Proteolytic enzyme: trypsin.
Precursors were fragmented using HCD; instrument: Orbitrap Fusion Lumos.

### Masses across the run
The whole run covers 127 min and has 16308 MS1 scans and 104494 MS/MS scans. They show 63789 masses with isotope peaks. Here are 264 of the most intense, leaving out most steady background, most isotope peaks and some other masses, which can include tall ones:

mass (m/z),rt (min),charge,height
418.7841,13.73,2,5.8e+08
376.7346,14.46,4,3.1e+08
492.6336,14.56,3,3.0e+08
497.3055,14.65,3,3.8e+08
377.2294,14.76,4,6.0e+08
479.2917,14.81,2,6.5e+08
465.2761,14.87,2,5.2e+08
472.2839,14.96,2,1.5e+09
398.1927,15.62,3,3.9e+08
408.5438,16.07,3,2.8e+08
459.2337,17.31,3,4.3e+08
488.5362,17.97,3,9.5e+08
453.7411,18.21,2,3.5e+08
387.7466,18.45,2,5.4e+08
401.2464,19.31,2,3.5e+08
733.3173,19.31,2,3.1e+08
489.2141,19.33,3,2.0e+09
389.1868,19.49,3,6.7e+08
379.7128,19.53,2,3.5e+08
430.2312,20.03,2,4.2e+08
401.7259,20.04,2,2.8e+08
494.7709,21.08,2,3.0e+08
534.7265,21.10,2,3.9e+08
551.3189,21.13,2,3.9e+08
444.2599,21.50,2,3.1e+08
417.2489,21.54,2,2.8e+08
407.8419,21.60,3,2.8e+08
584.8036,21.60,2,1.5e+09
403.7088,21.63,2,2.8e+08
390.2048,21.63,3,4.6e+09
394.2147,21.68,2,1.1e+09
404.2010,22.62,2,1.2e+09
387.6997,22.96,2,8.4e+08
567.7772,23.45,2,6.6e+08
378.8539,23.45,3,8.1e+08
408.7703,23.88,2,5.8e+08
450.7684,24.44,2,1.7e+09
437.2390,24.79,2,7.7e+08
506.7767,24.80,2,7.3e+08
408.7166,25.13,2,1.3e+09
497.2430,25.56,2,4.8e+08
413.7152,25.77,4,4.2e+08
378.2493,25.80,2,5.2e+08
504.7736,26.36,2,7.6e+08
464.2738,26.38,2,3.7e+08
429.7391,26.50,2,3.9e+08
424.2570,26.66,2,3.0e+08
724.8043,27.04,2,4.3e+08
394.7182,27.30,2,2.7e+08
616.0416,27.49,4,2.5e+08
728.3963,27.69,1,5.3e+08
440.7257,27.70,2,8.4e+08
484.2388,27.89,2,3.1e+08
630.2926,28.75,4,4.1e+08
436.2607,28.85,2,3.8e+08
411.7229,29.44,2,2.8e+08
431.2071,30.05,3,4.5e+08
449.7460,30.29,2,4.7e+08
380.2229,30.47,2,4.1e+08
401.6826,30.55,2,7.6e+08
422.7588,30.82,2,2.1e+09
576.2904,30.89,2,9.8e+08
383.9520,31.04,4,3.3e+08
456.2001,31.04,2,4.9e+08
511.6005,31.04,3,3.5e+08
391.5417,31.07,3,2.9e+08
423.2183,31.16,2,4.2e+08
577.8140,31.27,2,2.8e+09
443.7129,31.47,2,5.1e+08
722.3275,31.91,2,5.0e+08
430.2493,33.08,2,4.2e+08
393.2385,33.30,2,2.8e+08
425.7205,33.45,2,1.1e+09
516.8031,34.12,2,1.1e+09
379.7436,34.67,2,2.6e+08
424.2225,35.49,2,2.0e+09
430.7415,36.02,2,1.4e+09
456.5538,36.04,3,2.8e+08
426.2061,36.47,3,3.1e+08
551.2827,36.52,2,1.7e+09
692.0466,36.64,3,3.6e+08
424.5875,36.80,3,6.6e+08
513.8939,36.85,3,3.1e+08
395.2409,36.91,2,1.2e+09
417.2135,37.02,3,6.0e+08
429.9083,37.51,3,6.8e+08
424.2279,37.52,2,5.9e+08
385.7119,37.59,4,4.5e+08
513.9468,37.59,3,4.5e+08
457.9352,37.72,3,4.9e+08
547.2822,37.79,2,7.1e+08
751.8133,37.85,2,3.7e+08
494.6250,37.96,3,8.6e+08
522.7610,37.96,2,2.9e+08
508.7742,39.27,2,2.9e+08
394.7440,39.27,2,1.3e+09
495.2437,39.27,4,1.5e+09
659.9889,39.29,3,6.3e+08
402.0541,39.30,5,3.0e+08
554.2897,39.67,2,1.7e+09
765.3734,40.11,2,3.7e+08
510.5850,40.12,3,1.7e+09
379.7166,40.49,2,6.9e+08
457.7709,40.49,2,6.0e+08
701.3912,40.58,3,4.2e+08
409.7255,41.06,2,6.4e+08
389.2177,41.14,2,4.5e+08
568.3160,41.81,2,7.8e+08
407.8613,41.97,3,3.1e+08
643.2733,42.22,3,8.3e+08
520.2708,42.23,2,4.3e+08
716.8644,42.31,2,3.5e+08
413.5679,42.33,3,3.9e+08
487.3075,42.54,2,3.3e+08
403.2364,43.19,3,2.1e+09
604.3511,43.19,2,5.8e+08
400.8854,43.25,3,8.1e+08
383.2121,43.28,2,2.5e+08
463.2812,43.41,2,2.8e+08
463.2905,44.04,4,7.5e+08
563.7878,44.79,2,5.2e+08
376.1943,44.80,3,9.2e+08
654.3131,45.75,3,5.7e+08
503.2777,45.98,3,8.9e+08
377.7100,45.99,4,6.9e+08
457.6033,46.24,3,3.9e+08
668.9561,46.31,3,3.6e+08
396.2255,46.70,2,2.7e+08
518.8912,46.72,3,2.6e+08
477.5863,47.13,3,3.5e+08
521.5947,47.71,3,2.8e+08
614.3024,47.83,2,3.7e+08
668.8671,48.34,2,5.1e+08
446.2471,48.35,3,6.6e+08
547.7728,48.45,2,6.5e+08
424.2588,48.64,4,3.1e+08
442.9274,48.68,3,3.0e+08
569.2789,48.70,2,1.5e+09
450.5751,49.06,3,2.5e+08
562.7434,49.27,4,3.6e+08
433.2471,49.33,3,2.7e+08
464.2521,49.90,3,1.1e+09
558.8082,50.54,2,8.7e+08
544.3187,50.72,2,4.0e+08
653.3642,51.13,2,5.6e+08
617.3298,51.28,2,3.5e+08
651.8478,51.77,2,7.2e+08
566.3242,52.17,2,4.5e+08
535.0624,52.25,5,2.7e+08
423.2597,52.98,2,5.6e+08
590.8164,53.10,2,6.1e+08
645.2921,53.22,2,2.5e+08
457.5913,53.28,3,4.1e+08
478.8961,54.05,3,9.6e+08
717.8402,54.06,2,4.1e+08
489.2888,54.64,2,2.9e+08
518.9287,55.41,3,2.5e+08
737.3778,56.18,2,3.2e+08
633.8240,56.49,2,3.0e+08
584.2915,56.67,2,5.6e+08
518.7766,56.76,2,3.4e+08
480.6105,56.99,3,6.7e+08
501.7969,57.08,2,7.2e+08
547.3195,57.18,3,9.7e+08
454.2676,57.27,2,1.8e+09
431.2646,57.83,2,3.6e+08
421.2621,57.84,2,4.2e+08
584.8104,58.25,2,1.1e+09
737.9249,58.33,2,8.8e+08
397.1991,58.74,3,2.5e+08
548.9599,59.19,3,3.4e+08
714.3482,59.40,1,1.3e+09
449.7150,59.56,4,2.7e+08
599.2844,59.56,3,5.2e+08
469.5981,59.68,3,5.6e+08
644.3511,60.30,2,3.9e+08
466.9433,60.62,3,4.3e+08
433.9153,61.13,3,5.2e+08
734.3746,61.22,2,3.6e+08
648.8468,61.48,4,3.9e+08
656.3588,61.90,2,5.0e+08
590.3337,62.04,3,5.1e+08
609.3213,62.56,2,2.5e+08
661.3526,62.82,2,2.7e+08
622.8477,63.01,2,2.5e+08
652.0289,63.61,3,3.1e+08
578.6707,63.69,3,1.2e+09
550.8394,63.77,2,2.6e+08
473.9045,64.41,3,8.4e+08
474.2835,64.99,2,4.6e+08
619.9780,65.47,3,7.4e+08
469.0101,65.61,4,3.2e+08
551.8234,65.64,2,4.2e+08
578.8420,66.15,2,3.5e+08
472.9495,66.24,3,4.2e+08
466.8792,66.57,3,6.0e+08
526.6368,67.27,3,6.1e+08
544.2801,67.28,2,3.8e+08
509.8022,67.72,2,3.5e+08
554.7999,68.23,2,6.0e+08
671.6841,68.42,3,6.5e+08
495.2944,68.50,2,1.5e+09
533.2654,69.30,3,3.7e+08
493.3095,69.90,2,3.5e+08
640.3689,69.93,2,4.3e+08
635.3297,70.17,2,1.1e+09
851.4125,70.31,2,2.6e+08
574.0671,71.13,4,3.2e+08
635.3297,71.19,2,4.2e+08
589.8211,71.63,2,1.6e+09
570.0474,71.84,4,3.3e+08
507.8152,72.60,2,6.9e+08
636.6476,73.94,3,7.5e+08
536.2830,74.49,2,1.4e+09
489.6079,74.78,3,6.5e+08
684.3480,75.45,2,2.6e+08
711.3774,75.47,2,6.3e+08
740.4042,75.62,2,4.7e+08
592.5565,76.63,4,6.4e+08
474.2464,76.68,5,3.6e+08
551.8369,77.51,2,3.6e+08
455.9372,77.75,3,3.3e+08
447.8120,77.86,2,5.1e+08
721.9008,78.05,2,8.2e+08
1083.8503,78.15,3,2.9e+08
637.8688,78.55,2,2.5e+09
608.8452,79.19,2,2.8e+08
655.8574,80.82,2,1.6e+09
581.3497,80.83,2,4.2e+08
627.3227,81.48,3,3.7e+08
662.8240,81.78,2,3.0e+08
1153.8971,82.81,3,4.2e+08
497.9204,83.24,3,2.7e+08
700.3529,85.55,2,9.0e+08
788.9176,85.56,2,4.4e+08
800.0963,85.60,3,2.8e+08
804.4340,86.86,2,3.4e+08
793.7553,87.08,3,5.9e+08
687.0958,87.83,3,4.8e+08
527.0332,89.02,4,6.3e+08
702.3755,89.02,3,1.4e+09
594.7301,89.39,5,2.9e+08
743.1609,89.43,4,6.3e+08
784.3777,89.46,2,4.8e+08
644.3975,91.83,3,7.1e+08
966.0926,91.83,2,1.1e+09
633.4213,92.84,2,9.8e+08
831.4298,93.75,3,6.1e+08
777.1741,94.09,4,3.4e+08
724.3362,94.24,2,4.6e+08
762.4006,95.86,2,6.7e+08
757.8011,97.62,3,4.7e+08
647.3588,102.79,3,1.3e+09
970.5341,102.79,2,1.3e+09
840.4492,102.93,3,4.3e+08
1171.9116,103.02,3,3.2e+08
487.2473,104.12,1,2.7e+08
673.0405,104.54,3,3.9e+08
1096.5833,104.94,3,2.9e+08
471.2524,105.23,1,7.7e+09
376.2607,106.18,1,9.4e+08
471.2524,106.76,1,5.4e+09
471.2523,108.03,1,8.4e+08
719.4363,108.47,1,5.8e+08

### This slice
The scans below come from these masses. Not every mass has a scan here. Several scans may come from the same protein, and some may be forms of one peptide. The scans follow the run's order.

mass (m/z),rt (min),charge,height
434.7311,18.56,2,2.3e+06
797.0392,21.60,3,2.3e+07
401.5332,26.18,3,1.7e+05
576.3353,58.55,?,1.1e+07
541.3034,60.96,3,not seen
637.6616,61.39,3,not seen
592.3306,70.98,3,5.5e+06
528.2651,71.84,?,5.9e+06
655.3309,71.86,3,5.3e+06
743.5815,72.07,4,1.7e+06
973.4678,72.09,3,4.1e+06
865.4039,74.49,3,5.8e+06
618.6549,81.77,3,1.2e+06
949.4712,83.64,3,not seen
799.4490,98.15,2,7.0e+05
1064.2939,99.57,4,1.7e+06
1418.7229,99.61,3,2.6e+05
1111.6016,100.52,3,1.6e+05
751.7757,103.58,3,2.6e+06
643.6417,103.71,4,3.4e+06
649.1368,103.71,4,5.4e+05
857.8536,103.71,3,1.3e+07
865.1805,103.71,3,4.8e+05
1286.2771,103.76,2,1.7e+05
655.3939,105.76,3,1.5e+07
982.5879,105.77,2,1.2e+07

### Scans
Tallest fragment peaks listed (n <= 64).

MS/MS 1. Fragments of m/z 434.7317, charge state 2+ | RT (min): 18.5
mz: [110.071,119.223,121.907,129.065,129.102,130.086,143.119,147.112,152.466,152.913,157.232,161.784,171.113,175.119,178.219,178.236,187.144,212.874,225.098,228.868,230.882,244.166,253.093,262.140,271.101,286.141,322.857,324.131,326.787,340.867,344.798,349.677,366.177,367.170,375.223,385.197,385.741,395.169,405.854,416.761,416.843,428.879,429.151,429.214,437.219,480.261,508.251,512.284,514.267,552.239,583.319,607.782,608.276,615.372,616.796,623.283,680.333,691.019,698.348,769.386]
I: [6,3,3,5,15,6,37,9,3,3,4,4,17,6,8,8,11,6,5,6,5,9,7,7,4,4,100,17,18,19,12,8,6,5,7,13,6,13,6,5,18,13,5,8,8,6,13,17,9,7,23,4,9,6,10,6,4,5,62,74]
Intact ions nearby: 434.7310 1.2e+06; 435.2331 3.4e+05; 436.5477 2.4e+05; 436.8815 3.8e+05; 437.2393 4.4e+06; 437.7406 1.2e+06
Shortlist:
* VADAHLDK (99%)
Assignments: {"147.11": "y1 +K", "262.14": "y2 +D", "375.22": "y3 +L", "512.28": "y4 +H", "583.32": "y5 +A", "698.35": "y6 +D", "349.68": "y6²⁺", "769.39": "y7 +A", "385.20": "y7²⁺", "171.11": "b2 +VA", "286.14": "b3 +D", "129.10": "y1-H2O", "130.09": "y1-NH3", "680.33": "y6-H2O", "143.12": "a2", "324.13": "internal-DAH", "366.18": "internal-HLD", "395.17": "internal-ADAH", "110.07": "immonium H"}

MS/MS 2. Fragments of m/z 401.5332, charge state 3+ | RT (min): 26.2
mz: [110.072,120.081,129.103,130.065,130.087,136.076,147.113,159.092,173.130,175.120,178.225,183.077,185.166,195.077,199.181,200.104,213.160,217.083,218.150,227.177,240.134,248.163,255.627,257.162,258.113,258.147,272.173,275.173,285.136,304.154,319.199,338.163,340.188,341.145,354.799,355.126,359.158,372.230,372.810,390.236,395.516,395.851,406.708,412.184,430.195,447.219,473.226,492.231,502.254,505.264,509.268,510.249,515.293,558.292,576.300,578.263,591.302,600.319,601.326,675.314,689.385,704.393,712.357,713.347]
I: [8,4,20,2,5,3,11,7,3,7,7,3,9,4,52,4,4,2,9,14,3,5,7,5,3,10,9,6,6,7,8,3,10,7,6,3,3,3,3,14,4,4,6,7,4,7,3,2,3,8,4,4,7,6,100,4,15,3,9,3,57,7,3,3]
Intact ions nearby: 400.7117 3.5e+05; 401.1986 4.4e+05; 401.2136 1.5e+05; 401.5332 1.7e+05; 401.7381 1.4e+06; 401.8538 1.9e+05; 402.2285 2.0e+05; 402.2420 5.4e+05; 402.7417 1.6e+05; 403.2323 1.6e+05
Shortlist:
* HFKNPMGDQK selected as M+1 (99%)
Assignments: {"147.11": "y1 +K", "275.17": "y2 +Q", "447.22": "y4 +GD", "578.26": "y5 +M", "675.31": "y6 +P", "338.16": "y6²⁺", "285.14": "b2 +HF", "129.10": "y1-H2O", "130.09": "y1-NH3", "257.16": "y2-H2O", "258.15": "y2-NH3", "430.20": "y4-NH3", "509.27": "b4-H2O", "510.25": "b4-NH3", "255.63": "b4-NH3²⁺", "304.15": "b5-NH3²⁺", "110.07": "immonium H", "120.08": "immonium F"}

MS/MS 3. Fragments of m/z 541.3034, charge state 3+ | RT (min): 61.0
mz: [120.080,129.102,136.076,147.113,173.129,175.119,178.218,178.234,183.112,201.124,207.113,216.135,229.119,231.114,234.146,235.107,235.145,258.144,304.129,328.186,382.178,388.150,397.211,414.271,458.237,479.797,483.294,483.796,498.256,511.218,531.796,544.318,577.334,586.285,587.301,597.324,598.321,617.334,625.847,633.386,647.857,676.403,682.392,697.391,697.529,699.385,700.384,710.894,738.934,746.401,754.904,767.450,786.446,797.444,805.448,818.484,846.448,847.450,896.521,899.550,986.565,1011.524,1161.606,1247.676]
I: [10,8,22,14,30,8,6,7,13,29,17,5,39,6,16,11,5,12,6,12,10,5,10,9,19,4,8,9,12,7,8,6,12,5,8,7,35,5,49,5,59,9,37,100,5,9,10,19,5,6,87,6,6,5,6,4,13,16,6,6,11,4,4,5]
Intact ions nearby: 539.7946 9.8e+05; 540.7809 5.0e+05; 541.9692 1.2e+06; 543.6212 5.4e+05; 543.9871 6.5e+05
Shortlist:
* LDVVDDRVIVTYSK (90%)
Assignments: {"147.11": "y1 +K", "234.15": "y2 +S", "397.21": "y3 +Y", "498.26": "y4 +T", "597.32": "y5 +V", "483.29": "y8²⁺ +RVI", "598.32": "y10²⁺ +DD", "647.86": "y11²⁺ +V", "697.39": "y12²⁺ +V", "754.90": "y13²⁺ +D", "229.12": "b2 +LD", "328.19": "b3 +V", "129.10": "y1-H2O", "216.14": "y2-H2O", "201.12": "a2", "136.08": "immonium Y", "483.80": "y8²⁺ M+1"}
Probably mixed in: EFEVYGPIK, 2+, precursor 541.28. Ions: y4 414.27, y5 577.33, y6 676.40, y7 805.45

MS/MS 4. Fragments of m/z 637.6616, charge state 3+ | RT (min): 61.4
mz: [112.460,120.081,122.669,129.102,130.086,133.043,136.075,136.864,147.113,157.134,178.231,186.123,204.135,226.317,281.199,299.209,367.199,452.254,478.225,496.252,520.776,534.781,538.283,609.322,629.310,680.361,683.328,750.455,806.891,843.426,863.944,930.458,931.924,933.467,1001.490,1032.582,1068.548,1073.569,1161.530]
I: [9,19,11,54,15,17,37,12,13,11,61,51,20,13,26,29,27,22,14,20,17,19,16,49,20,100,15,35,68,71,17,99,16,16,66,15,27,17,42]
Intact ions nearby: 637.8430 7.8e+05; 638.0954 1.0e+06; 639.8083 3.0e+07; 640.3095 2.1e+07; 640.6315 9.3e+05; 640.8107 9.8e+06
Shortlist:
* GKLPGPTVC[Carbamidomethyl]ASYALEYGK (99%)
Assignments: {"147.11": "y1 +K", "204.14": "y2 +G", "367.20": "y3 +Y", "609.32": "y5 +LE", "680.36": "y6 +A", "843.43": "y7 +Y", "930.46": "y8 +S", "1001.49": "y9 +A", "1161.53": "y10 +C[Carbamidomethyl]", "806.89": "y15²⁺", "186.12": "b2 +GK", "299.21": "b3 +L", "750.46": "b8", "1068.55": "b11 +C[Carbamidomethyl]AS", "534.78": "b11²⁺", "129.10": "y1-H2O", "130.09": "y1-NH3", "478.23": "y4-H2O", "281.20": "b3-H2O", "452.25": "internal-PGPTV", "133.04": "immonium C(cam)", "136.08": "immonium Y"}

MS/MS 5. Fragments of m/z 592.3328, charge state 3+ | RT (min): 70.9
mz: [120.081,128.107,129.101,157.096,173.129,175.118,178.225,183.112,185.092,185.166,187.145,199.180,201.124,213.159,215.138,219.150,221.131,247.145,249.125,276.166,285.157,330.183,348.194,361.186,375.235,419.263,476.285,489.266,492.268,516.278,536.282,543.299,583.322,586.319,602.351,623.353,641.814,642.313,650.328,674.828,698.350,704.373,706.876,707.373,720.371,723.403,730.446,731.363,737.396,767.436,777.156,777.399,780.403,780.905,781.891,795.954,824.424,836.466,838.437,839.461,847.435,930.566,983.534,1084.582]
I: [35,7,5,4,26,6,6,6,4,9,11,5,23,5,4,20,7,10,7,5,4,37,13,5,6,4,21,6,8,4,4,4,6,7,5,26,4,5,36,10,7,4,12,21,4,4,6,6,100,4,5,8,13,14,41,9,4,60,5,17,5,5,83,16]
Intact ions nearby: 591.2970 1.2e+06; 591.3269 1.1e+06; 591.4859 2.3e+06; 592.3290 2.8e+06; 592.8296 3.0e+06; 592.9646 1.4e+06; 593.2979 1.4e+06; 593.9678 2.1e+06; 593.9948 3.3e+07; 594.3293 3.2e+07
Shortlist:
* PSGAQSGIFSIKLPASSK (75%)
Assignments: {"489.27": "y5", "602.35": "y6 +L", "730.45": "y7 +K", "930.57": "y9 +SI", "767.44": "y15²⁺", "795.95": "y16²⁺ +G", "839.46": "y17²⁺ +S", "185.09": "b2 +PS", "698.35": "b8", "129.10": "y1-H2O", "723.40": "y14-NH3²⁺", "157.10": "a2", "586.32": "prec-H2O³⁺", "120.08": "immonium F"}

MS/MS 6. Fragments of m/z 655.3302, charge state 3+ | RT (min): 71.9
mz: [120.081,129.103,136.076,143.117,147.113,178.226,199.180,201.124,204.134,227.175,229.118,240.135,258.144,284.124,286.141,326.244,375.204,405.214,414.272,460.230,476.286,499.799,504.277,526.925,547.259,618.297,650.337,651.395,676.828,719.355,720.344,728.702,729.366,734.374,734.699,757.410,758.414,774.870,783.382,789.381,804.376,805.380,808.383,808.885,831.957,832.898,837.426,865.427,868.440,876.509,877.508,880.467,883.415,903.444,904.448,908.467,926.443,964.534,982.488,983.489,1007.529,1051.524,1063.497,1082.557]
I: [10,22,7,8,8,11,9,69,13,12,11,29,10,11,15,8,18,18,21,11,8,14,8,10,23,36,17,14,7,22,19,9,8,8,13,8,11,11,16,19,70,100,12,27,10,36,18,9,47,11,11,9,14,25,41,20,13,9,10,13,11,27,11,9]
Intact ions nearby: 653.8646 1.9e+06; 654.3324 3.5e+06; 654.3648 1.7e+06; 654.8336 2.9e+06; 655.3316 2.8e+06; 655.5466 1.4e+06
Shortlist:
* DIGLQINFHGDELHPMK (99%)
Assignments: {"147.11": "y1 +K", "375.20": "y3 +PM", "926.44": "y8", "1063.50": "y9 +H", "719.36": "y12²⁺ +INF", "783.38": "y13²⁺ +Q", "868.44": "y15²⁺ +GL", "229.12": "b2 +DI", "286.14": "b3 +G", "129.10": "y1-H2O", "774.87": "y13-NH3²⁺", "201.12": "a2", "258.14": "a3", "982.49": "prec²⁺", "120.08": "immonium F"}
Probably mixed in: GSIFVWASGNGGR, 2+, precursor 654.33. Ions: b4 405.21, y5 460.23, y6 547.26, y7 618.30, y8 804.38, y9 903.44

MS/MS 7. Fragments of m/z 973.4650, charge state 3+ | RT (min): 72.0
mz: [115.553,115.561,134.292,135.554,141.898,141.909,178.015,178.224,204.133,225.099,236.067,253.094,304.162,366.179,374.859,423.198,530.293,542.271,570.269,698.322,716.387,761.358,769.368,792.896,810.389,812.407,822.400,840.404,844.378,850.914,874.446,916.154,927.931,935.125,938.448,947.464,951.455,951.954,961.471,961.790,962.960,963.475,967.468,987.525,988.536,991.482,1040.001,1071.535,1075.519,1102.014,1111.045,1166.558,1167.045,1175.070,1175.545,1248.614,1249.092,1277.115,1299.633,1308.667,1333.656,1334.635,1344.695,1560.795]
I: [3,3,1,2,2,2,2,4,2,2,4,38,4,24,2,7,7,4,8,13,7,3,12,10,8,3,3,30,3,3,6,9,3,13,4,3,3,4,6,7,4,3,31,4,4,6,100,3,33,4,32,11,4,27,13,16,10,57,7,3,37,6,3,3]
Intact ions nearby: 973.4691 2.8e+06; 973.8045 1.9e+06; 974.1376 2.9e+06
Shortlist:
* DHLGFQAAPGPQDREPGGAWDLVAEER (99%)
Assignments: {"304.16": "y2 +ER", "716.39": "y6", "1299.63": "y12", "792.90": "y14²⁺ +RE", "962.96": "y17²⁺ +PQD", "991.48": "y18²⁺ +G", "1040.00": "y19²⁺ +P", "1075.52": "y20²⁺ +A", "1111.05": "y21²⁺ +A", "1175.07": "y22²⁺ +Q", "1248.61": "y23²⁺ +F", "1277.12": "y24²⁺ +G", "1333.66": "y25²⁺ +L", "935.13": "y26³⁺ +H", "253.09": "b2 +DH", "366.18": "b3 +L", "423.20": "b4 +G", "570.27": "b5 +F", "698.32": "b6 +Q", "769.37": "b7 +A", "840.40": "b8 +A", "1334.64": "b13", "810.39": "b15²⁺ +RE", "951.46": "b19²⁺", "1102.01": "b21²⁺ +WD", "1166.56": "y22-NH3²⁺", "822.40": "b8-H2O", "225.10": "a2", "542.27": "a5", "812.41": "a8", "967.47": "prec-H2O³⁺", "951.95": "b19²⁺ M+1"}

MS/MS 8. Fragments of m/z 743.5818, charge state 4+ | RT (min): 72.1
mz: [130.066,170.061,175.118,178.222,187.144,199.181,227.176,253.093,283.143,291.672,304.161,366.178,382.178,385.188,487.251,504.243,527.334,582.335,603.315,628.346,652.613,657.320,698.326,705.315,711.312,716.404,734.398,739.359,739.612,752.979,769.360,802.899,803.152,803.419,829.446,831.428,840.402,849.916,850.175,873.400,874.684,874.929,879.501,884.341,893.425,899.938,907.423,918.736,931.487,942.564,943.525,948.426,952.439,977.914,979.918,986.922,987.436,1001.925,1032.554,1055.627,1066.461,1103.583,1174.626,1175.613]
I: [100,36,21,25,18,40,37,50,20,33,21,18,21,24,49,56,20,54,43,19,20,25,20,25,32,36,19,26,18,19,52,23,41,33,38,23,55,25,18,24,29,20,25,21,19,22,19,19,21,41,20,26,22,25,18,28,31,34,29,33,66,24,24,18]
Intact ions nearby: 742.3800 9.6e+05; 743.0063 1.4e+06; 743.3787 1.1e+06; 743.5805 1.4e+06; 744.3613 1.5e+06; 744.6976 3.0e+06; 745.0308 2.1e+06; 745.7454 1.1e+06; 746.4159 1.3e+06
Shortlist:
* DHLGFQAAPGPQDREPGGAWDLVAEER + an iron(III) ion in place of three protons (+52.911 Da) (site open) (40%)
Assignments: {"175.12": "y1 +R", "304.16": "y2 +E", "504.24": "y4 +AE", "603.32": "y5 +V", "716.40": "y6 +L", "831.43": "y7 +D", "1066.46": "y19²⁺", "711.31": "y19³⁺", "253.09": "b2 +DH", "366.18": "b3 +L", "698.33": "b6 +GFQ", "769.36": "b7 +A", "385.19": "b7²⁺", "840.40": "b8 +A", "977.91": "b19²⁺", "283.14": "internal-GPQ"}

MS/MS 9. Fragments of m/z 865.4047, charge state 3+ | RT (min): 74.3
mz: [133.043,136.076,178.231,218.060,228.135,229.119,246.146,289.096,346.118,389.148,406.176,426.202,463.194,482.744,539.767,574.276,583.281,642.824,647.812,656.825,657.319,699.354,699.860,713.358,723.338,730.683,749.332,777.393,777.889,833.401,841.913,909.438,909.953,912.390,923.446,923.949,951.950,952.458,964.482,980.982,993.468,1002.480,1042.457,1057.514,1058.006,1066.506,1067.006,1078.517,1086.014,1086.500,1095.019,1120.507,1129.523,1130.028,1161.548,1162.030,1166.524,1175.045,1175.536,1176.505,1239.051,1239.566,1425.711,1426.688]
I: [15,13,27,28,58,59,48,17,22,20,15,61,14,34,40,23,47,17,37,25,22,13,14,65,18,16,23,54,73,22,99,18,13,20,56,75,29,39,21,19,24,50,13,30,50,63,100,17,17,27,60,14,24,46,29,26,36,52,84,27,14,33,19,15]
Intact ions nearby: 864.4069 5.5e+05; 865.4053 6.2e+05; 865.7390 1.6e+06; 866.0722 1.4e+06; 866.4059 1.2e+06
Shortlist:
* HRTPC[Carbamidomethyl]AQLNSFLQEYGTQGC[Carbamidomethyl]QV (99%)
Assignments: {"246.15": "y2 +QV", "406.18": "y3 +C[Carbamidomethyl]", "463.19": "y4 +G", "749.33": "y7 +GTQ", "912.39": "y8 +Y", "723.34": "b6", "426.20": "b7²⁺ +Q", "964.48": "b8 +L", "482.74": "b8²⁺", "1078.52": "b9 +N", "539.77": "b9²⁺", "583.28": "b10²⁺ +S", "656.83": "b11²⁺ +F", "1425.71": "b12 +L", "713.36": "b12²⁺", "777.39": "b13²⁺ +Q", "841.91": "b14²⁺ +E", "923.45": "b15²⁺ +Y", "951.95": "b16²⁺ +G", "1002.48": "b17²⁺ +T", "1066.51": "b18²⁺ +Q", "1095.02": "b19²⁺ +G", "1175.05": "b20²⁺ +C[Carbamidomethyl]", "1239.05": "b21²⁺ +Q", "228.14": "y2-H2O", "229.12": "y2-NH3", "389.15": "y3-NH3", "574.28": "b10-H2O²⁺", "647.81": "b11-H2O²⁺", "833.40": "b14-NH3²⁺", "993.47": "b17-H2O²⁺", "1057.51": "b18-H2O²⁺", "1058.01": "b18-NH3²⁺", "1086.01": "b19-H2O²⁺", "1086.50": "b19-NH3²⁺", "1166.52": "b20-NH3²⁺", "218.06": "internal-GC[Carbamidomethyl]", "289.10": "internal-C[Carbamidomethyl]Q", "346.12": "internal-QGC[Carbamidomethyl]", "133.04": "immonium C(cam)", "136.08": "immonium Y", "777.89": "b13²⁺ M+1", "923.95": "b15²⁺ M+1", "952.46": "b16²⁺ M+1", "1067.01": "b18²⁺ M+1"}

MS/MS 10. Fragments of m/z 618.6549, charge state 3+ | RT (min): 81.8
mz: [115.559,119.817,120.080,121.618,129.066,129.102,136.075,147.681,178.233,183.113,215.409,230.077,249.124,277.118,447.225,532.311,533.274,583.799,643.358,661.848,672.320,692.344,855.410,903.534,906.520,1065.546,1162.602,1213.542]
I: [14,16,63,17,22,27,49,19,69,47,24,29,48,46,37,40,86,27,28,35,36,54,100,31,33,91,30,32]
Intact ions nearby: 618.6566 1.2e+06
Shortlist:
* FEVALQTPLYC[Carbamidomethyl]SLNAK (90%)
Assignments: {"532.31": "y5", "692.34": "y6 +C[Carbamidomethyl]", "855.41": "y7 +Y", "1065.55": "y9 +PL", "533.27": "y9²⁺", "583.80": "y10²⁺ +T", "277.12": "b2 +FE", "447.23": "b4 +VA", "1162.60": "b10", "129.10": "y1-H2O", "249.12": "a2", "120.08": "immonium F", "136.08": "immonium Y"}

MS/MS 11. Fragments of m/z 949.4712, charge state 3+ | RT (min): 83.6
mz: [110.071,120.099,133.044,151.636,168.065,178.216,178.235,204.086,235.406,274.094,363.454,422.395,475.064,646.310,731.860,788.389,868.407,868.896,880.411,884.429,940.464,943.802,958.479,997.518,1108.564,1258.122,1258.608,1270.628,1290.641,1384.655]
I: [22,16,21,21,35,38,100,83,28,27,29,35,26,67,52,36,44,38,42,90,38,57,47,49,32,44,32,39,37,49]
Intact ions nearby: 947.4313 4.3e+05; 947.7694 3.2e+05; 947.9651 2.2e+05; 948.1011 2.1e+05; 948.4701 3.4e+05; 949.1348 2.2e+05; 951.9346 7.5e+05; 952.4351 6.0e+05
Shortlist:
* HQLINYHQEQAVNC[Carbamidomethyl]LLGNVFYER selected as M+1 (90%)
Assignments: {"884.43": "y7", "997.52": "y8 +L", "1270.63": "y10 +C[Carbamidomethyl]L", "1290.64": "y21²⁺", "646.31": "b10²⁺", "788.39": "b13²⁺ +AVN", "868.41": "b14²⁺ +C[Carbamidomethyl]", "110.07": "immonium H", "133.04": "immonium C(cam)"}

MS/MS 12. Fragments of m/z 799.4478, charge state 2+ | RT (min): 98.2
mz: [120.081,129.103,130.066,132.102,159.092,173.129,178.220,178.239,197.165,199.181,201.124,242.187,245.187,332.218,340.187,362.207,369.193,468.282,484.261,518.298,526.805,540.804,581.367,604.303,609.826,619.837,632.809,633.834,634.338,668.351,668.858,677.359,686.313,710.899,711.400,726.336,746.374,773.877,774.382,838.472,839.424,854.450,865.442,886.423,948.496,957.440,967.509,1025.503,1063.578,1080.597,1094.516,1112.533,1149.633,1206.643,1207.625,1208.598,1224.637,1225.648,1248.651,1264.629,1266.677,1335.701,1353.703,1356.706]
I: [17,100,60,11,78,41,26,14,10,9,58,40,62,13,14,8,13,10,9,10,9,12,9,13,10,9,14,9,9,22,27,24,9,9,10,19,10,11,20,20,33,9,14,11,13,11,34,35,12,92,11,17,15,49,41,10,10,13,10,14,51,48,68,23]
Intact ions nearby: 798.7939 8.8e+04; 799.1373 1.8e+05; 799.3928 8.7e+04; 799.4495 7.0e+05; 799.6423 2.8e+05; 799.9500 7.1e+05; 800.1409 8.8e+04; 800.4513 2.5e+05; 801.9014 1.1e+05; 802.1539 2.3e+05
Shortlist:
* LKPELAGEELWSLL (99%)
Assignments: {"132.10": "y1 +L", "245.19": "y2 +L", "332.22": "y3 +S", "518.30": "y4 +W", "1356.71": "y12", "242.19": "b2 +LK", "468.28": "b4 +PE", "581.37": "b5 +L", "838.47": "b8 +AGE", "967.51": "b9 +E", "484.26": "b9²⁺", "1080.60": "b10 +L", "540.80": "b10²⁺", "1266.68": "b11 +W", "633.83": "b11²⁺", "1353.70": "b12 +S", "677.36": "b12²⁺", "1063.58": "b10-NH3", "1248.65": "b11-H2O", "1335.70": "b12-H2O", "668.35": "b12-H2O²⁺", "173.13": "internal-SL-CO", "201.12": "internal-SL", "340.19": "internal-PEL", "159.09": "immonium W", "634.34": "b11²⁺ M+1", "668.86": "b12-H2O²⁺ M+1"}

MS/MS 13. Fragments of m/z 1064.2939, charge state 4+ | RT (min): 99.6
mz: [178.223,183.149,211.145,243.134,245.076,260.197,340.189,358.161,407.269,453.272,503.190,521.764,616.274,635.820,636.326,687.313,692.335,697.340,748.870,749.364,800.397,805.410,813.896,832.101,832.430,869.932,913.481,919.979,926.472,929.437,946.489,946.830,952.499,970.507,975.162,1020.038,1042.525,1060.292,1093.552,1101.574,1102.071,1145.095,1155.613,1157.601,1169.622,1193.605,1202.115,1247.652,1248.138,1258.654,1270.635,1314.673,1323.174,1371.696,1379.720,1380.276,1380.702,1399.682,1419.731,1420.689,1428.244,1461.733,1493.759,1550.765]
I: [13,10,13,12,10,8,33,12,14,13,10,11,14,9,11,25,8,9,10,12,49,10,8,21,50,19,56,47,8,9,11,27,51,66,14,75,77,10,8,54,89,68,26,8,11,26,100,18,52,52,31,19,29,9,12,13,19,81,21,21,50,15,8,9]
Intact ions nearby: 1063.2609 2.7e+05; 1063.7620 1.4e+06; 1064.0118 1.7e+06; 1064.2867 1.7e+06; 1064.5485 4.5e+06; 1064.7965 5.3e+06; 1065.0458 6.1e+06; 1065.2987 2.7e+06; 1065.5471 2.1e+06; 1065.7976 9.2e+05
Shortlist:
* YSHDIALLELDEPLELNSYVTPIC[Carbamidomethyl]IADRDYTNIFLK (99%)
Assignments: {"260.20": "y2 +LK", "407.27": "y3 +F", "1169.62": "y9", "919.98": "y15²⁺", "970.51": "y16²⁺ +T", "1020.04": "y17²⁺ +V", "1101.57": "y18²⁺ +Y", "1145.10": "y19²⁺ +S", "1202.12": "y20²⁺ +N", "1258.65": "y21²⁺ +L", "1323.17": "y22²⁺ +E", "1379.72": "y23²⁺ +L", "1428.24": "y24²⁺ +P", "952.50": "y24³⁺", "503.19": "b4", "616.27": "b5 +I", "687.31": "b6 +A", "800.40": "b7 +L", "913.48": "b8 +L", "1042.53": "b9 +E", "521.76": "b9²⁺", "1155.61": "b10 +L", "1270.64": "b11 +D", "635.82": "b11²⁺", "1399.68": "b12 +E", "748.87": "b13²⁺ +P", "805.41": "b14²⁺ +L", "869.93": "b15²⁺ +E", "926.47": "b16²⁺ +L", "1193.61": "y20-NH3²⁺", "1314.67": "y22-NH3²⁺", "1419.73": "y24-NH3²⁺", "1248.14": "b22-H2O²⁺", "183.15": "internal-PL-CO", "211.15": "internal-PL", "243.13": "internal-LE", "245.08": "internal-DE", "340.19": "internal-EPL", "358.16": "internal-ELD", "453.27": "internal-PLEL", "636.33": "b11²⁺ M+1", "1102.07": "y18²⁺ M+1"}

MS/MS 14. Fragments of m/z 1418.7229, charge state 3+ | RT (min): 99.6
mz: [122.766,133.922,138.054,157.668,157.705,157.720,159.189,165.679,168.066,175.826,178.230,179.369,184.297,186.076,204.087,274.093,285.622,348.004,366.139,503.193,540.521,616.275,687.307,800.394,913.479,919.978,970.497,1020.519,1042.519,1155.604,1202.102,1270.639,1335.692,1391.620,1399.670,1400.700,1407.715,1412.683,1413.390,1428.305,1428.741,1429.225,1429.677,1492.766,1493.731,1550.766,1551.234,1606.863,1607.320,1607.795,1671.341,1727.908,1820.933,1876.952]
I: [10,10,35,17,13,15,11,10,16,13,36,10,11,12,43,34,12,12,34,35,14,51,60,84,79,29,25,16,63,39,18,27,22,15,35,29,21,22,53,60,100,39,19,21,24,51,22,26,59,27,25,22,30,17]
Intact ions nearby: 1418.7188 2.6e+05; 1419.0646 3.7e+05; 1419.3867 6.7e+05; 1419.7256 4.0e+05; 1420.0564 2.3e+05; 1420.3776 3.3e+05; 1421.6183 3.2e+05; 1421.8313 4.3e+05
The same neutral mass as scan 13, in a different charge state and at about the same time. The peaks in common include scan 13's b8, b9, b10, b11, b12, y15²⁺, y16²⁺ and y20²⁺.
Shortlist:
* YSHDIALLELDEPLELNSYVTPIC[Carbamidomethyl]IADRDYTNIFLK (90%)
Assignments: {"919.98": "y15²⁺", "970.50": "y16²⁺ +T", "1202.10": "y20²⁺", "1492.77": "y25²⁺", "1671.34": "y28²⁺ +ELD", "1727.91": "y29²⁺ +L", "503.19": "b4", "616.28": "b5 +I", "687.31": "b6 +A", "800.39": "b7 +L", "913.48": "b8 +L", "1042.52": "b9 +E", "1155.60": "b10 +L", "1270.64": "b11 +D", "1399.67": "b12 +E", "1820.93": "y15-H2O"}

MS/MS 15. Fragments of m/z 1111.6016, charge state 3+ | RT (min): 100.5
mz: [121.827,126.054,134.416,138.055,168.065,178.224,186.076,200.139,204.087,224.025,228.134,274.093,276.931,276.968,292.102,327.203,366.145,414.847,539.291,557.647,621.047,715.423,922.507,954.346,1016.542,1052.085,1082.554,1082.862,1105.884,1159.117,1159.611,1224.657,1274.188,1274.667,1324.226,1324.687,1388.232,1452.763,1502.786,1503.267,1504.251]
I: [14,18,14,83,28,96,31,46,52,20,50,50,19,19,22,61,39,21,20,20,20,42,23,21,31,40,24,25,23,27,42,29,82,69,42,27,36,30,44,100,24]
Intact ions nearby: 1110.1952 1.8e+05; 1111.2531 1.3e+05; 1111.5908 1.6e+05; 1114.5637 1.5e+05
Shortlist:
* NLVTEQVTENTATISWDPVQ[Deamidated]AVIDRYLVR selected as M+1 (80%)
Assignments: {"715.42": "y12²⁺", "1016.54": "y17²⁺", "1052.09": "y18²⁺ +A", "1159.61": "y20²⁺ +NT", "1274.67": "y22²⁺ +TE", "1388.23": "y24²⁺ +QV", "1452.76": "y25²⁺ +E", "1503.27": "y26²⁺ +T", "228.13": "b2 +NL", "327.20": "b3 +V", "539.29": "b5-H2O", "200.14": "a2"}

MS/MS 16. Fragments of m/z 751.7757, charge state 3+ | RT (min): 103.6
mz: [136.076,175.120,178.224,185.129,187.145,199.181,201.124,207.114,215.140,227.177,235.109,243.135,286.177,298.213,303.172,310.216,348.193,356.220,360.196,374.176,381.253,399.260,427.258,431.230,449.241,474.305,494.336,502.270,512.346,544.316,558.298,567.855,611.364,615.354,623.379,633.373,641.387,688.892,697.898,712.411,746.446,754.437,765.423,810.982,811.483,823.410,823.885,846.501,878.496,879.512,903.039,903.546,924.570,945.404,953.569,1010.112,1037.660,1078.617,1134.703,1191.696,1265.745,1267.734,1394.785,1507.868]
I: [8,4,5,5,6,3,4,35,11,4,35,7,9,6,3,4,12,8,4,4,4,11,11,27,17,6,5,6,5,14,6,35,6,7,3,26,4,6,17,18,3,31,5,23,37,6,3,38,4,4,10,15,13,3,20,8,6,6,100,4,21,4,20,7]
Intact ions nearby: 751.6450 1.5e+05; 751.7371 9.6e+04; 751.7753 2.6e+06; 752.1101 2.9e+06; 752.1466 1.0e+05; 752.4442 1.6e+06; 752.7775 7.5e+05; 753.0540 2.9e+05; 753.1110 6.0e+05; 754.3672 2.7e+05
Shortlist:
* AYITIALLEMPLLVTHSIVR (99%)
Assignments: {"175.12": "y1 +R", "474.31": "y4 +SIV", "611.36": "y5 +H", "712.41": "y6 +T", "811.48": "y7 +V", "924.57": "y8 +L", "1037.66": "y9 +L", "1134.70": "y10 +P", "567.86": "y10²⁺", "1265.75": "y11 +M", "1394.79": "y12 +E", "697.90": "y12²⁺", "1507.87": "y13 +L", "754.44": "y13²⁺", "810.98": "y14²⁺ +L", "846.50": "y15²⁺ +A", "903.04": "y16²⁺ +I", "953.57": "y17²⁺ +T", "1010.11": "y18²⁺ +I", "235.11": "b2 +AY", "348.19": "b3 +I", "449.24": "b4 +T", "746.45": "b7 +IAL", "688.89": "y12-H2O²⁺", "431.23": "b4-H2O", "544.32": "b5-H2O", "615.35": "b6-H2O", "207.11": "a2", "185.13": "internal-IA", "187.15": "internal-IT-CO", "199.18": "internal-LL-CO", "201.12": "internal-VT", "215.14": "internal-IT", "227.18": "internal-LL", "243.14": "internal-LE", "286.18": "internal-TIA", "298.21": "internal-IAL", "356.22": "internal-LLE", "374.18": "internal-LEM", "399.26": "internal-ITIA", "427.26": "internal-ALLE", "136.08": "immonium Y", "903.55": "y16²⁺ M+1"}

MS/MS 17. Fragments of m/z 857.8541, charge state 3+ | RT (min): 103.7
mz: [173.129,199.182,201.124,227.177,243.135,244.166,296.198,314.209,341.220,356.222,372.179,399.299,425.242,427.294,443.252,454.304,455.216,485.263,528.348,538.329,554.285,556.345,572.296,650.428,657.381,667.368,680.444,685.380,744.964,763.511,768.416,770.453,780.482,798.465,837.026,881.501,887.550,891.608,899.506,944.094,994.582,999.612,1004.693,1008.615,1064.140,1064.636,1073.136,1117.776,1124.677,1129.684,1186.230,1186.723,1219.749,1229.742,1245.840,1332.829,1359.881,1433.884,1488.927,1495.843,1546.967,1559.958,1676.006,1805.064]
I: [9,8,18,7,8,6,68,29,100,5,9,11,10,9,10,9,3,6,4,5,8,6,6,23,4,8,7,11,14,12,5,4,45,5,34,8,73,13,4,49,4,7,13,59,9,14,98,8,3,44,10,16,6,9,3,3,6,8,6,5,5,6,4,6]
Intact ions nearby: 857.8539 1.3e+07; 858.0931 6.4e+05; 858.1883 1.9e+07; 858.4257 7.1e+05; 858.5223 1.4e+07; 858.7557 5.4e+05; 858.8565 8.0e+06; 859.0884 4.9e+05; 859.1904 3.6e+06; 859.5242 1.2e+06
Shortlist:
* LSLLEELTLAENQLLKLPVLPPK (99%)
Assignments: {"244.17": "y2 +PK", "341.22": "y3 +P", "454.30": "y4 +L", "650.43": "y6 +PV", "763.51": "y7 +L", "891.61": "y8 +K", "1004.69": "y9 +L", "1117.78": "y10 +L", "1245.84": "y11 +Q", "1359.88": "y12 +N", "680.44": "y12²⁺", "1488.93": "y13 +E", "744.96": "y13²⁺", "1559.96": "y14 +A", "780.48": "y14²⁺", "837.03": "y15²⁺ +L", "887.55": "y16²⁺ +T", "944.09": "y17²⁺ +L", "1008.62": "y18²⁺ +E", "1073.14": "y19²⁺ +E", "1129.68": "y20²⁺ +L", "1186.23": "y21²⁺ +L", "1229.74": "y22²⁺ +S", "201.12": "b2 +LS", "314.21": "b3 +L", "427.29": "b4 +L", "685.38": "b6 +EE", "798.47": "b7 +L", "899.51": "b8 +T", "999.61": "y18-H2O²⁺", "1064.14": "y19-H2O²⁺", "296.20": "b3-H2O", "538.33": "b5-H2O", "667.37": "b6-H2O", "881.50": "b8-H2O", "994.58": "b9-H2O", "173.13": "a2", "399.30": "a4", "657.38": "a6", "199.18": "internal-LL-CO", "227.18": "internal-LL", "243.14": "internal-LE", "356.22": "internal-LLE", "372.18": "internal-LEE", "443.25": "internal-SLLE", "485.26": "internal-LLEE", "1064.64": "y19-H2O²⁺ M+1", "1186.72": "y21²⁺ M+1"}

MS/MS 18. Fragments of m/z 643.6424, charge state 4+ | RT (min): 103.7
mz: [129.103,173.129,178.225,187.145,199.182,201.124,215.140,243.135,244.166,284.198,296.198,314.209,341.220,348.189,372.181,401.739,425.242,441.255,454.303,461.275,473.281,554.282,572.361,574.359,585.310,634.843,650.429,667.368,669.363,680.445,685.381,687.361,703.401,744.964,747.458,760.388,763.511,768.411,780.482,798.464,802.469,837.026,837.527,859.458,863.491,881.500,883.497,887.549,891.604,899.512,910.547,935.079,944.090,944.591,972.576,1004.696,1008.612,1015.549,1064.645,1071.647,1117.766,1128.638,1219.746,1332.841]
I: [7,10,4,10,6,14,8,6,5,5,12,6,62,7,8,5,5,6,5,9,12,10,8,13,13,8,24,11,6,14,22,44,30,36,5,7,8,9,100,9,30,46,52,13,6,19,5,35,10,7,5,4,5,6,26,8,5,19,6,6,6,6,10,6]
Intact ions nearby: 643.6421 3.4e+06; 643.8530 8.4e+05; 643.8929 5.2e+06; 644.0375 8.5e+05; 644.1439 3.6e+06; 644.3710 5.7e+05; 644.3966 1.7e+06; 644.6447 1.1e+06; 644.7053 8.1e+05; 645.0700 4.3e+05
Same neutral mass as scan 17, at another charge and at about the same time. The peaks in common include scan 17's y10, y12²⁺, y13²⁺, y14²⁺, y15²⁺, y16²⁺, y17²⁺ and y18²⁺.
Shortlist:
* LSLLEELTLAENQLLKLPVLPPK (99%)
Assignments: {"244.17": "y2 +PK", "341.22": "y3 +P", "454.30": "y4 +L", "650.43": "y6 +PV", "763.51": "y7 +L", "891.60": "y8 +K", "1004.70": "y9 +L", "1117.77": "y10 +L", "680.45": "y12²⁺ +NQ", "744.96": "y13²⁺ +E", "780.48": "y14²⁺ +A", "837.03": "y15²⁺ +L", "887.55": "y16²⁺ +T", "944.09": "y17²⁺ +L", "1008.61": "y18²⁺ +E", "201.12": "b2 +LS", "314.21": "b3 +L", "685.38": "b6 +LEE", "798.46": "b7 +L", "899.51": "b8 +T", "129.10": "y1-H2O", "935.08": "y17-H2O²⁺", "296.20": "b3-H2O", "667.37": "b6-H2O", "881.50": "b8-H2O", "173.13": "a2", "187.15": "internal-LT-CO", "215.14": "internal-LT", "243.14": "internal-LE", "372.18": "internal-LEE", "837.53": "y15²⁺ M+1", "944.59": "y17²⁺ M+1"}

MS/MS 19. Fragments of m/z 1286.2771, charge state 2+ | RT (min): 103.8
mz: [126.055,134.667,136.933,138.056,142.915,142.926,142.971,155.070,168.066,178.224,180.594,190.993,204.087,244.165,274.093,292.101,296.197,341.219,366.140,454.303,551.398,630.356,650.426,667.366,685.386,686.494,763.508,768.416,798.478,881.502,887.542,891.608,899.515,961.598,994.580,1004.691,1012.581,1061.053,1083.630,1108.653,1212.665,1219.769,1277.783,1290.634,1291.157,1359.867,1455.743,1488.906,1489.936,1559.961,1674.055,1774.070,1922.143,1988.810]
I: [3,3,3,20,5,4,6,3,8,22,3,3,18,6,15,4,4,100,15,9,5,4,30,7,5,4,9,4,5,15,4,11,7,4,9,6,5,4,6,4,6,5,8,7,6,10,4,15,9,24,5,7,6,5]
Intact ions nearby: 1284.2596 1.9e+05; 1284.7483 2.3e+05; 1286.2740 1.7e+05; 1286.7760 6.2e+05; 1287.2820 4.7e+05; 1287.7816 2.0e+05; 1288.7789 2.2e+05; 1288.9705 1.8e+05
The same neutral mass as scan 17, at another charge and at about the same time. The peaks in common include that scan's y6, y7, y8, y9, y12, y13, y14 and y16²⁺.
Shortlist:
* LSLLEELTLAENQLLKLPVLPPK (99%)
Assignments: {"244.17": "y2 +PK", "341.22": "y3 +P", "454.30": "y4 +L", "650.43": "y6 +PV", "763.51": "y7 +L", "891.61": "y8 +K", "1004.69": "y9 +L", "1359.87": "y12 +NQL", "1488.91": "y13 +E", "1559.96": "y14 +A", "1774.07": "y16 +TL", "887.54": "y16²⁺", "685.39": "b6", "899.52": "b8 +LT", "1012.58": "b9 +L", "1083.63": "b10 +A", "1212.67": "b11 +E", "1922.14": "b17", "296.20": "b3-H2O", "667.37": "b6-H2O", "881.50": "b8-H2O", "994.58": "b9-H2O", "1277.78": "prec-NH3²⁺"}

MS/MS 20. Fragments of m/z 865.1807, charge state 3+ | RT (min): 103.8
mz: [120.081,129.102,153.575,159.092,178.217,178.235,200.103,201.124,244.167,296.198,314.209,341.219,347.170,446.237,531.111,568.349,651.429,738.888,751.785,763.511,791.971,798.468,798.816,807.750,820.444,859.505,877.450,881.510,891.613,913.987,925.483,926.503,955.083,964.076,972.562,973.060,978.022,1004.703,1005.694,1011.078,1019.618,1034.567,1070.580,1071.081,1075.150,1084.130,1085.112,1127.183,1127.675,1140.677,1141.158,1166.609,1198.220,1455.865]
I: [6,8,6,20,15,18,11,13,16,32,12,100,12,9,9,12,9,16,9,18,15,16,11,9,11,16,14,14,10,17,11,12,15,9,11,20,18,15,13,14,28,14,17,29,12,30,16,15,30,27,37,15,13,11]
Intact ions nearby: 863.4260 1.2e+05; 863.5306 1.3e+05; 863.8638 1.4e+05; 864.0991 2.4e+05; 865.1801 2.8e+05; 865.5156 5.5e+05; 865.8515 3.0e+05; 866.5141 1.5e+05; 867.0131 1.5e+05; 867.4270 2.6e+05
Against scan 18, the neutral mass is about 21.98 Da heavier. Recurring here: that scan's b2, b3, b7, y2, y3, y7, y8 and y9. Moved by the same mass, divided by the ion's charge: that scan's y17²⁺ to 955.08, y18²⁺ to 1019.62.
Shortlist:
* LSLLEELTLAENQLLKLPVLPPK plus a sodium ion in place of a proton (+21.982 Da), site not determined (90%)
Assignments: {"244.17": "y2 +PK", "341.22": "y3 +P", "763.51": "y7", "891.61": "y8 +K", "1004.70": "y9 +L", "955.08": "y17²⁺", "1019.62": "y18²⁺ +E", "1084.13": "y19²⁺ +E", "1140.68": "y20²⁺ +L", "201.12": "b2 +LS", "314.21": "b3 +L", "798.47": "b7", "972.56": "b17²⁺", "1127.18": "b20²⁺ +PVL", "129.10": "y1-H2O", "1011.08": "y18-NH3²⁺", "296.20": "b3-H2O", "881.51": "b8-H2O", "859.51": "prec-NH3³⁺", "973.06": "b17²⁺ M+1"}

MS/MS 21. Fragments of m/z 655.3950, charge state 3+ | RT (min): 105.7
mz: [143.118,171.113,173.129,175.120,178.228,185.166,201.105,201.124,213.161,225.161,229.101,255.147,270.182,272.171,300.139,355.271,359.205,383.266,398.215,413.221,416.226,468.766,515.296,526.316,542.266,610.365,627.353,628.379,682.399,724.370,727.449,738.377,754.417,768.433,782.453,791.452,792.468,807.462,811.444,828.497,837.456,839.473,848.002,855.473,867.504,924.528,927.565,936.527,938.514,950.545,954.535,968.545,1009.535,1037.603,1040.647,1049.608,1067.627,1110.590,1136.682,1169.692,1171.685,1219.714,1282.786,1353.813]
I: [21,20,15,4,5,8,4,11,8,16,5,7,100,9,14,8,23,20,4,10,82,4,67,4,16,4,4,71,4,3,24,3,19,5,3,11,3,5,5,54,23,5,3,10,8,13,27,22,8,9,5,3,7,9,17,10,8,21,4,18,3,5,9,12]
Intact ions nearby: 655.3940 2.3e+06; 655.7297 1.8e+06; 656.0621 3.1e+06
Shortlist:
* GLVLPMALELVTVLVGSPR (99%)
Assignments: {"175.12": "y1 +R", "272.17": "y2 +P", "359.21": "y3 +S", "416.23": "y4 +G", "515.30": "y5 +V", "628.38": "y6 +L", "727.45": "y7 +V", "828.50": "y8 +T", "927.57": "y9 +V", "1040.65": "y10 +L", "1169.69": "y11 +E", "1282.79": "y12 +L", "1353.81": "y13 +A", "791.45": "y15²⁺ +PM", "848.00": "y16²⁺ +L", "171.11": "b2 +GL", "270.18": "b3 +V", "383.27": "b4 +L", "682.40": "b7 +PMA", "924.53": "b9 +LE", "1037.60": "b10 +L", "1136.68": "b11 +V", "255.15": "y2-NH3", "398.22": "y4-H2O", "610.37": "y6-H2O", "782.45": "y15-H2O²⁺", "1219.71": "b12-H2O", "143.12": "a2", "355.27": "a4", "173.13": "internal-VT-CO", "185.17": "internal-LV-CO", "201.11": "internal-PM-CO", "201.12": "internal-VT", "213.16": "internal-LV", "229.10": "internal-PM", "300.14": "internal-PMA", "413.22": "internal-LPMA", "542.27": "internal-PMALE"}

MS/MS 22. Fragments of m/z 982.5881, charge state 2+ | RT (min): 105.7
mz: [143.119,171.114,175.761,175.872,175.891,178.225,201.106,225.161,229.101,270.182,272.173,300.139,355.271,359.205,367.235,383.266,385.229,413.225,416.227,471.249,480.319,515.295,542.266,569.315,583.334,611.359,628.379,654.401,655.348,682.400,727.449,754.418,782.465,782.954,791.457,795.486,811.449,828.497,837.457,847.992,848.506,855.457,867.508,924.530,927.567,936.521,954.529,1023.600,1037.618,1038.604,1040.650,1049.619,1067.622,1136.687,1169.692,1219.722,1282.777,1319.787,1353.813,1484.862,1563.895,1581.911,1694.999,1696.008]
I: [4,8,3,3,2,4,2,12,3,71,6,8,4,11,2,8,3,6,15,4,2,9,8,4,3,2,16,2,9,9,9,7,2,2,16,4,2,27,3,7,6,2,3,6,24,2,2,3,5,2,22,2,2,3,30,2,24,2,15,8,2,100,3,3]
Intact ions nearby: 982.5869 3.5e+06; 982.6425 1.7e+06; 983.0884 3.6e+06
The same neutral mass as scan 21, at another charge and at about the same time. Recurring here: scan 21's y8, y9, y10, y11, y12, y13, y15²⁺ and y16²⁺.
Shortlist:
* GLVLPMALELVTVLVGSPR (99%)
Assignments: {"272.17": "y2 +PR", "359.21": "y3 +S", "416.23": "y4 +G", "515.30": "y5 +V", "628.38": "y6 +L", "727.45": "y7 +V", "828.50": "y8 +T", "927.57": "y9 +V", "1040.65": "y10 +L", "1169.69": "y11 +E", "1282.78": "y12 +L", "1353.81": "y13 +A", "1484.86": "y14 +M", "1581.91": "y15 +P", "791.46": "y15²⁺", "1695.00": "y16 +L", "847.99": "y16²⁺", "171.11": "b2 +GL", "270.18": "b3 +V", "383.27": "b4 +L", "480.32": "b5 +P", "611.36": "b6 +M", "682.40": "b7 +A", "795.49": "b8 +L", "924.53": "b9 +E", "1037.62": "b10 +L", "1136.69": "b11 +V", "1563.90": "y15-H2O", "782.95": "y15-NH3²⁺", "1219.72": "b12-H2O", "143.12": "a2", "355.27": "a4", "654.40": "a7", "201.11": "internal-PM-CO", "229.10": "internal-PM", "300.14": "internal-PMA", "413.23": "internal-LPMA", "542.27": "internal-PMALE", "655.35": "internal-PMALEL", "1696.01": "y16 M+1"}

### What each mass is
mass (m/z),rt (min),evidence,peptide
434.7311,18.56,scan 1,VADAHLDK
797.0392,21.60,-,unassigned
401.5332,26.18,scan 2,HFKNPMGDQK selected as M+1
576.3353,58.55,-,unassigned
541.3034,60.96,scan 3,LDVVDDRVIVTYSK
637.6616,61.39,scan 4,GKLPGPTVC[Carbamidomethyl]ASYALEYGK
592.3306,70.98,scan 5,PSGAQSGIFSIKLPASSK (uncertain)
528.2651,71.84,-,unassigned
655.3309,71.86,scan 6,DIGLQINFHGDELHPMK
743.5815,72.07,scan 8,"DHLGFQAAPGPQDREPGGAWDLVAEER and an iron(III) ion in place of three protons (+52.911 Da), position not fixed by the fragments (only a guess)"
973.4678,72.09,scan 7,DHLGFQAAPGPQDREPGGAWDLVAEER
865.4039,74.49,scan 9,HRTPC[Carbamidomethyl]AQLNSFLQEYGTQGC[Carbamidomethyl]QV
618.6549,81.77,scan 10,FEVALQTPLYC[Carbamidomethyl]SLNAK
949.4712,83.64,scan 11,HQLINYHQEQAVNC[Carbamidomethyl]LLGNVFYER selected as M+1
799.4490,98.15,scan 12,LKPELAGEELWSLL
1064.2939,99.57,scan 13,YSHDIALLELDEPLELNSYVTPIC[Carbamidomethyl]IADRDYTNIFLK
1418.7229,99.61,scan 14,YSHDIALLELDEPLELNSYVTPIC[Carbamidomethyl]IADRDYTNIFLK
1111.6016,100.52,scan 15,NLVTEQVTENTATISWDPVQ[Deamidated]AVIDRYLVR selected as M+1 (uncertain)
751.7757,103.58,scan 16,AYITIALLEMPLLVTHSIVR
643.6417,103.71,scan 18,LSLLEELTLAENQLLKLPVLPPK
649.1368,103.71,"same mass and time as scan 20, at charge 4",LSLLEELTLAENQLLKLPVLPPK with a sodium ion in place of a proton (+21.982 Da) (unlocalised)
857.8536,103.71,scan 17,LSLLEELTLAENQLLKLPVLPPK
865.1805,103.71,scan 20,LSLLEELTLAENQLLKLPVLPPK with a sodium ion in place of a proton (+21.982 Da) (unlocalised)
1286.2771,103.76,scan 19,LSLLEELTLAENQLLKLPVLPPK
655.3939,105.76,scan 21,GLVLPMALELVTVLVGSPR
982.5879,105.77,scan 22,GLVLPMALELVTVLVGSPR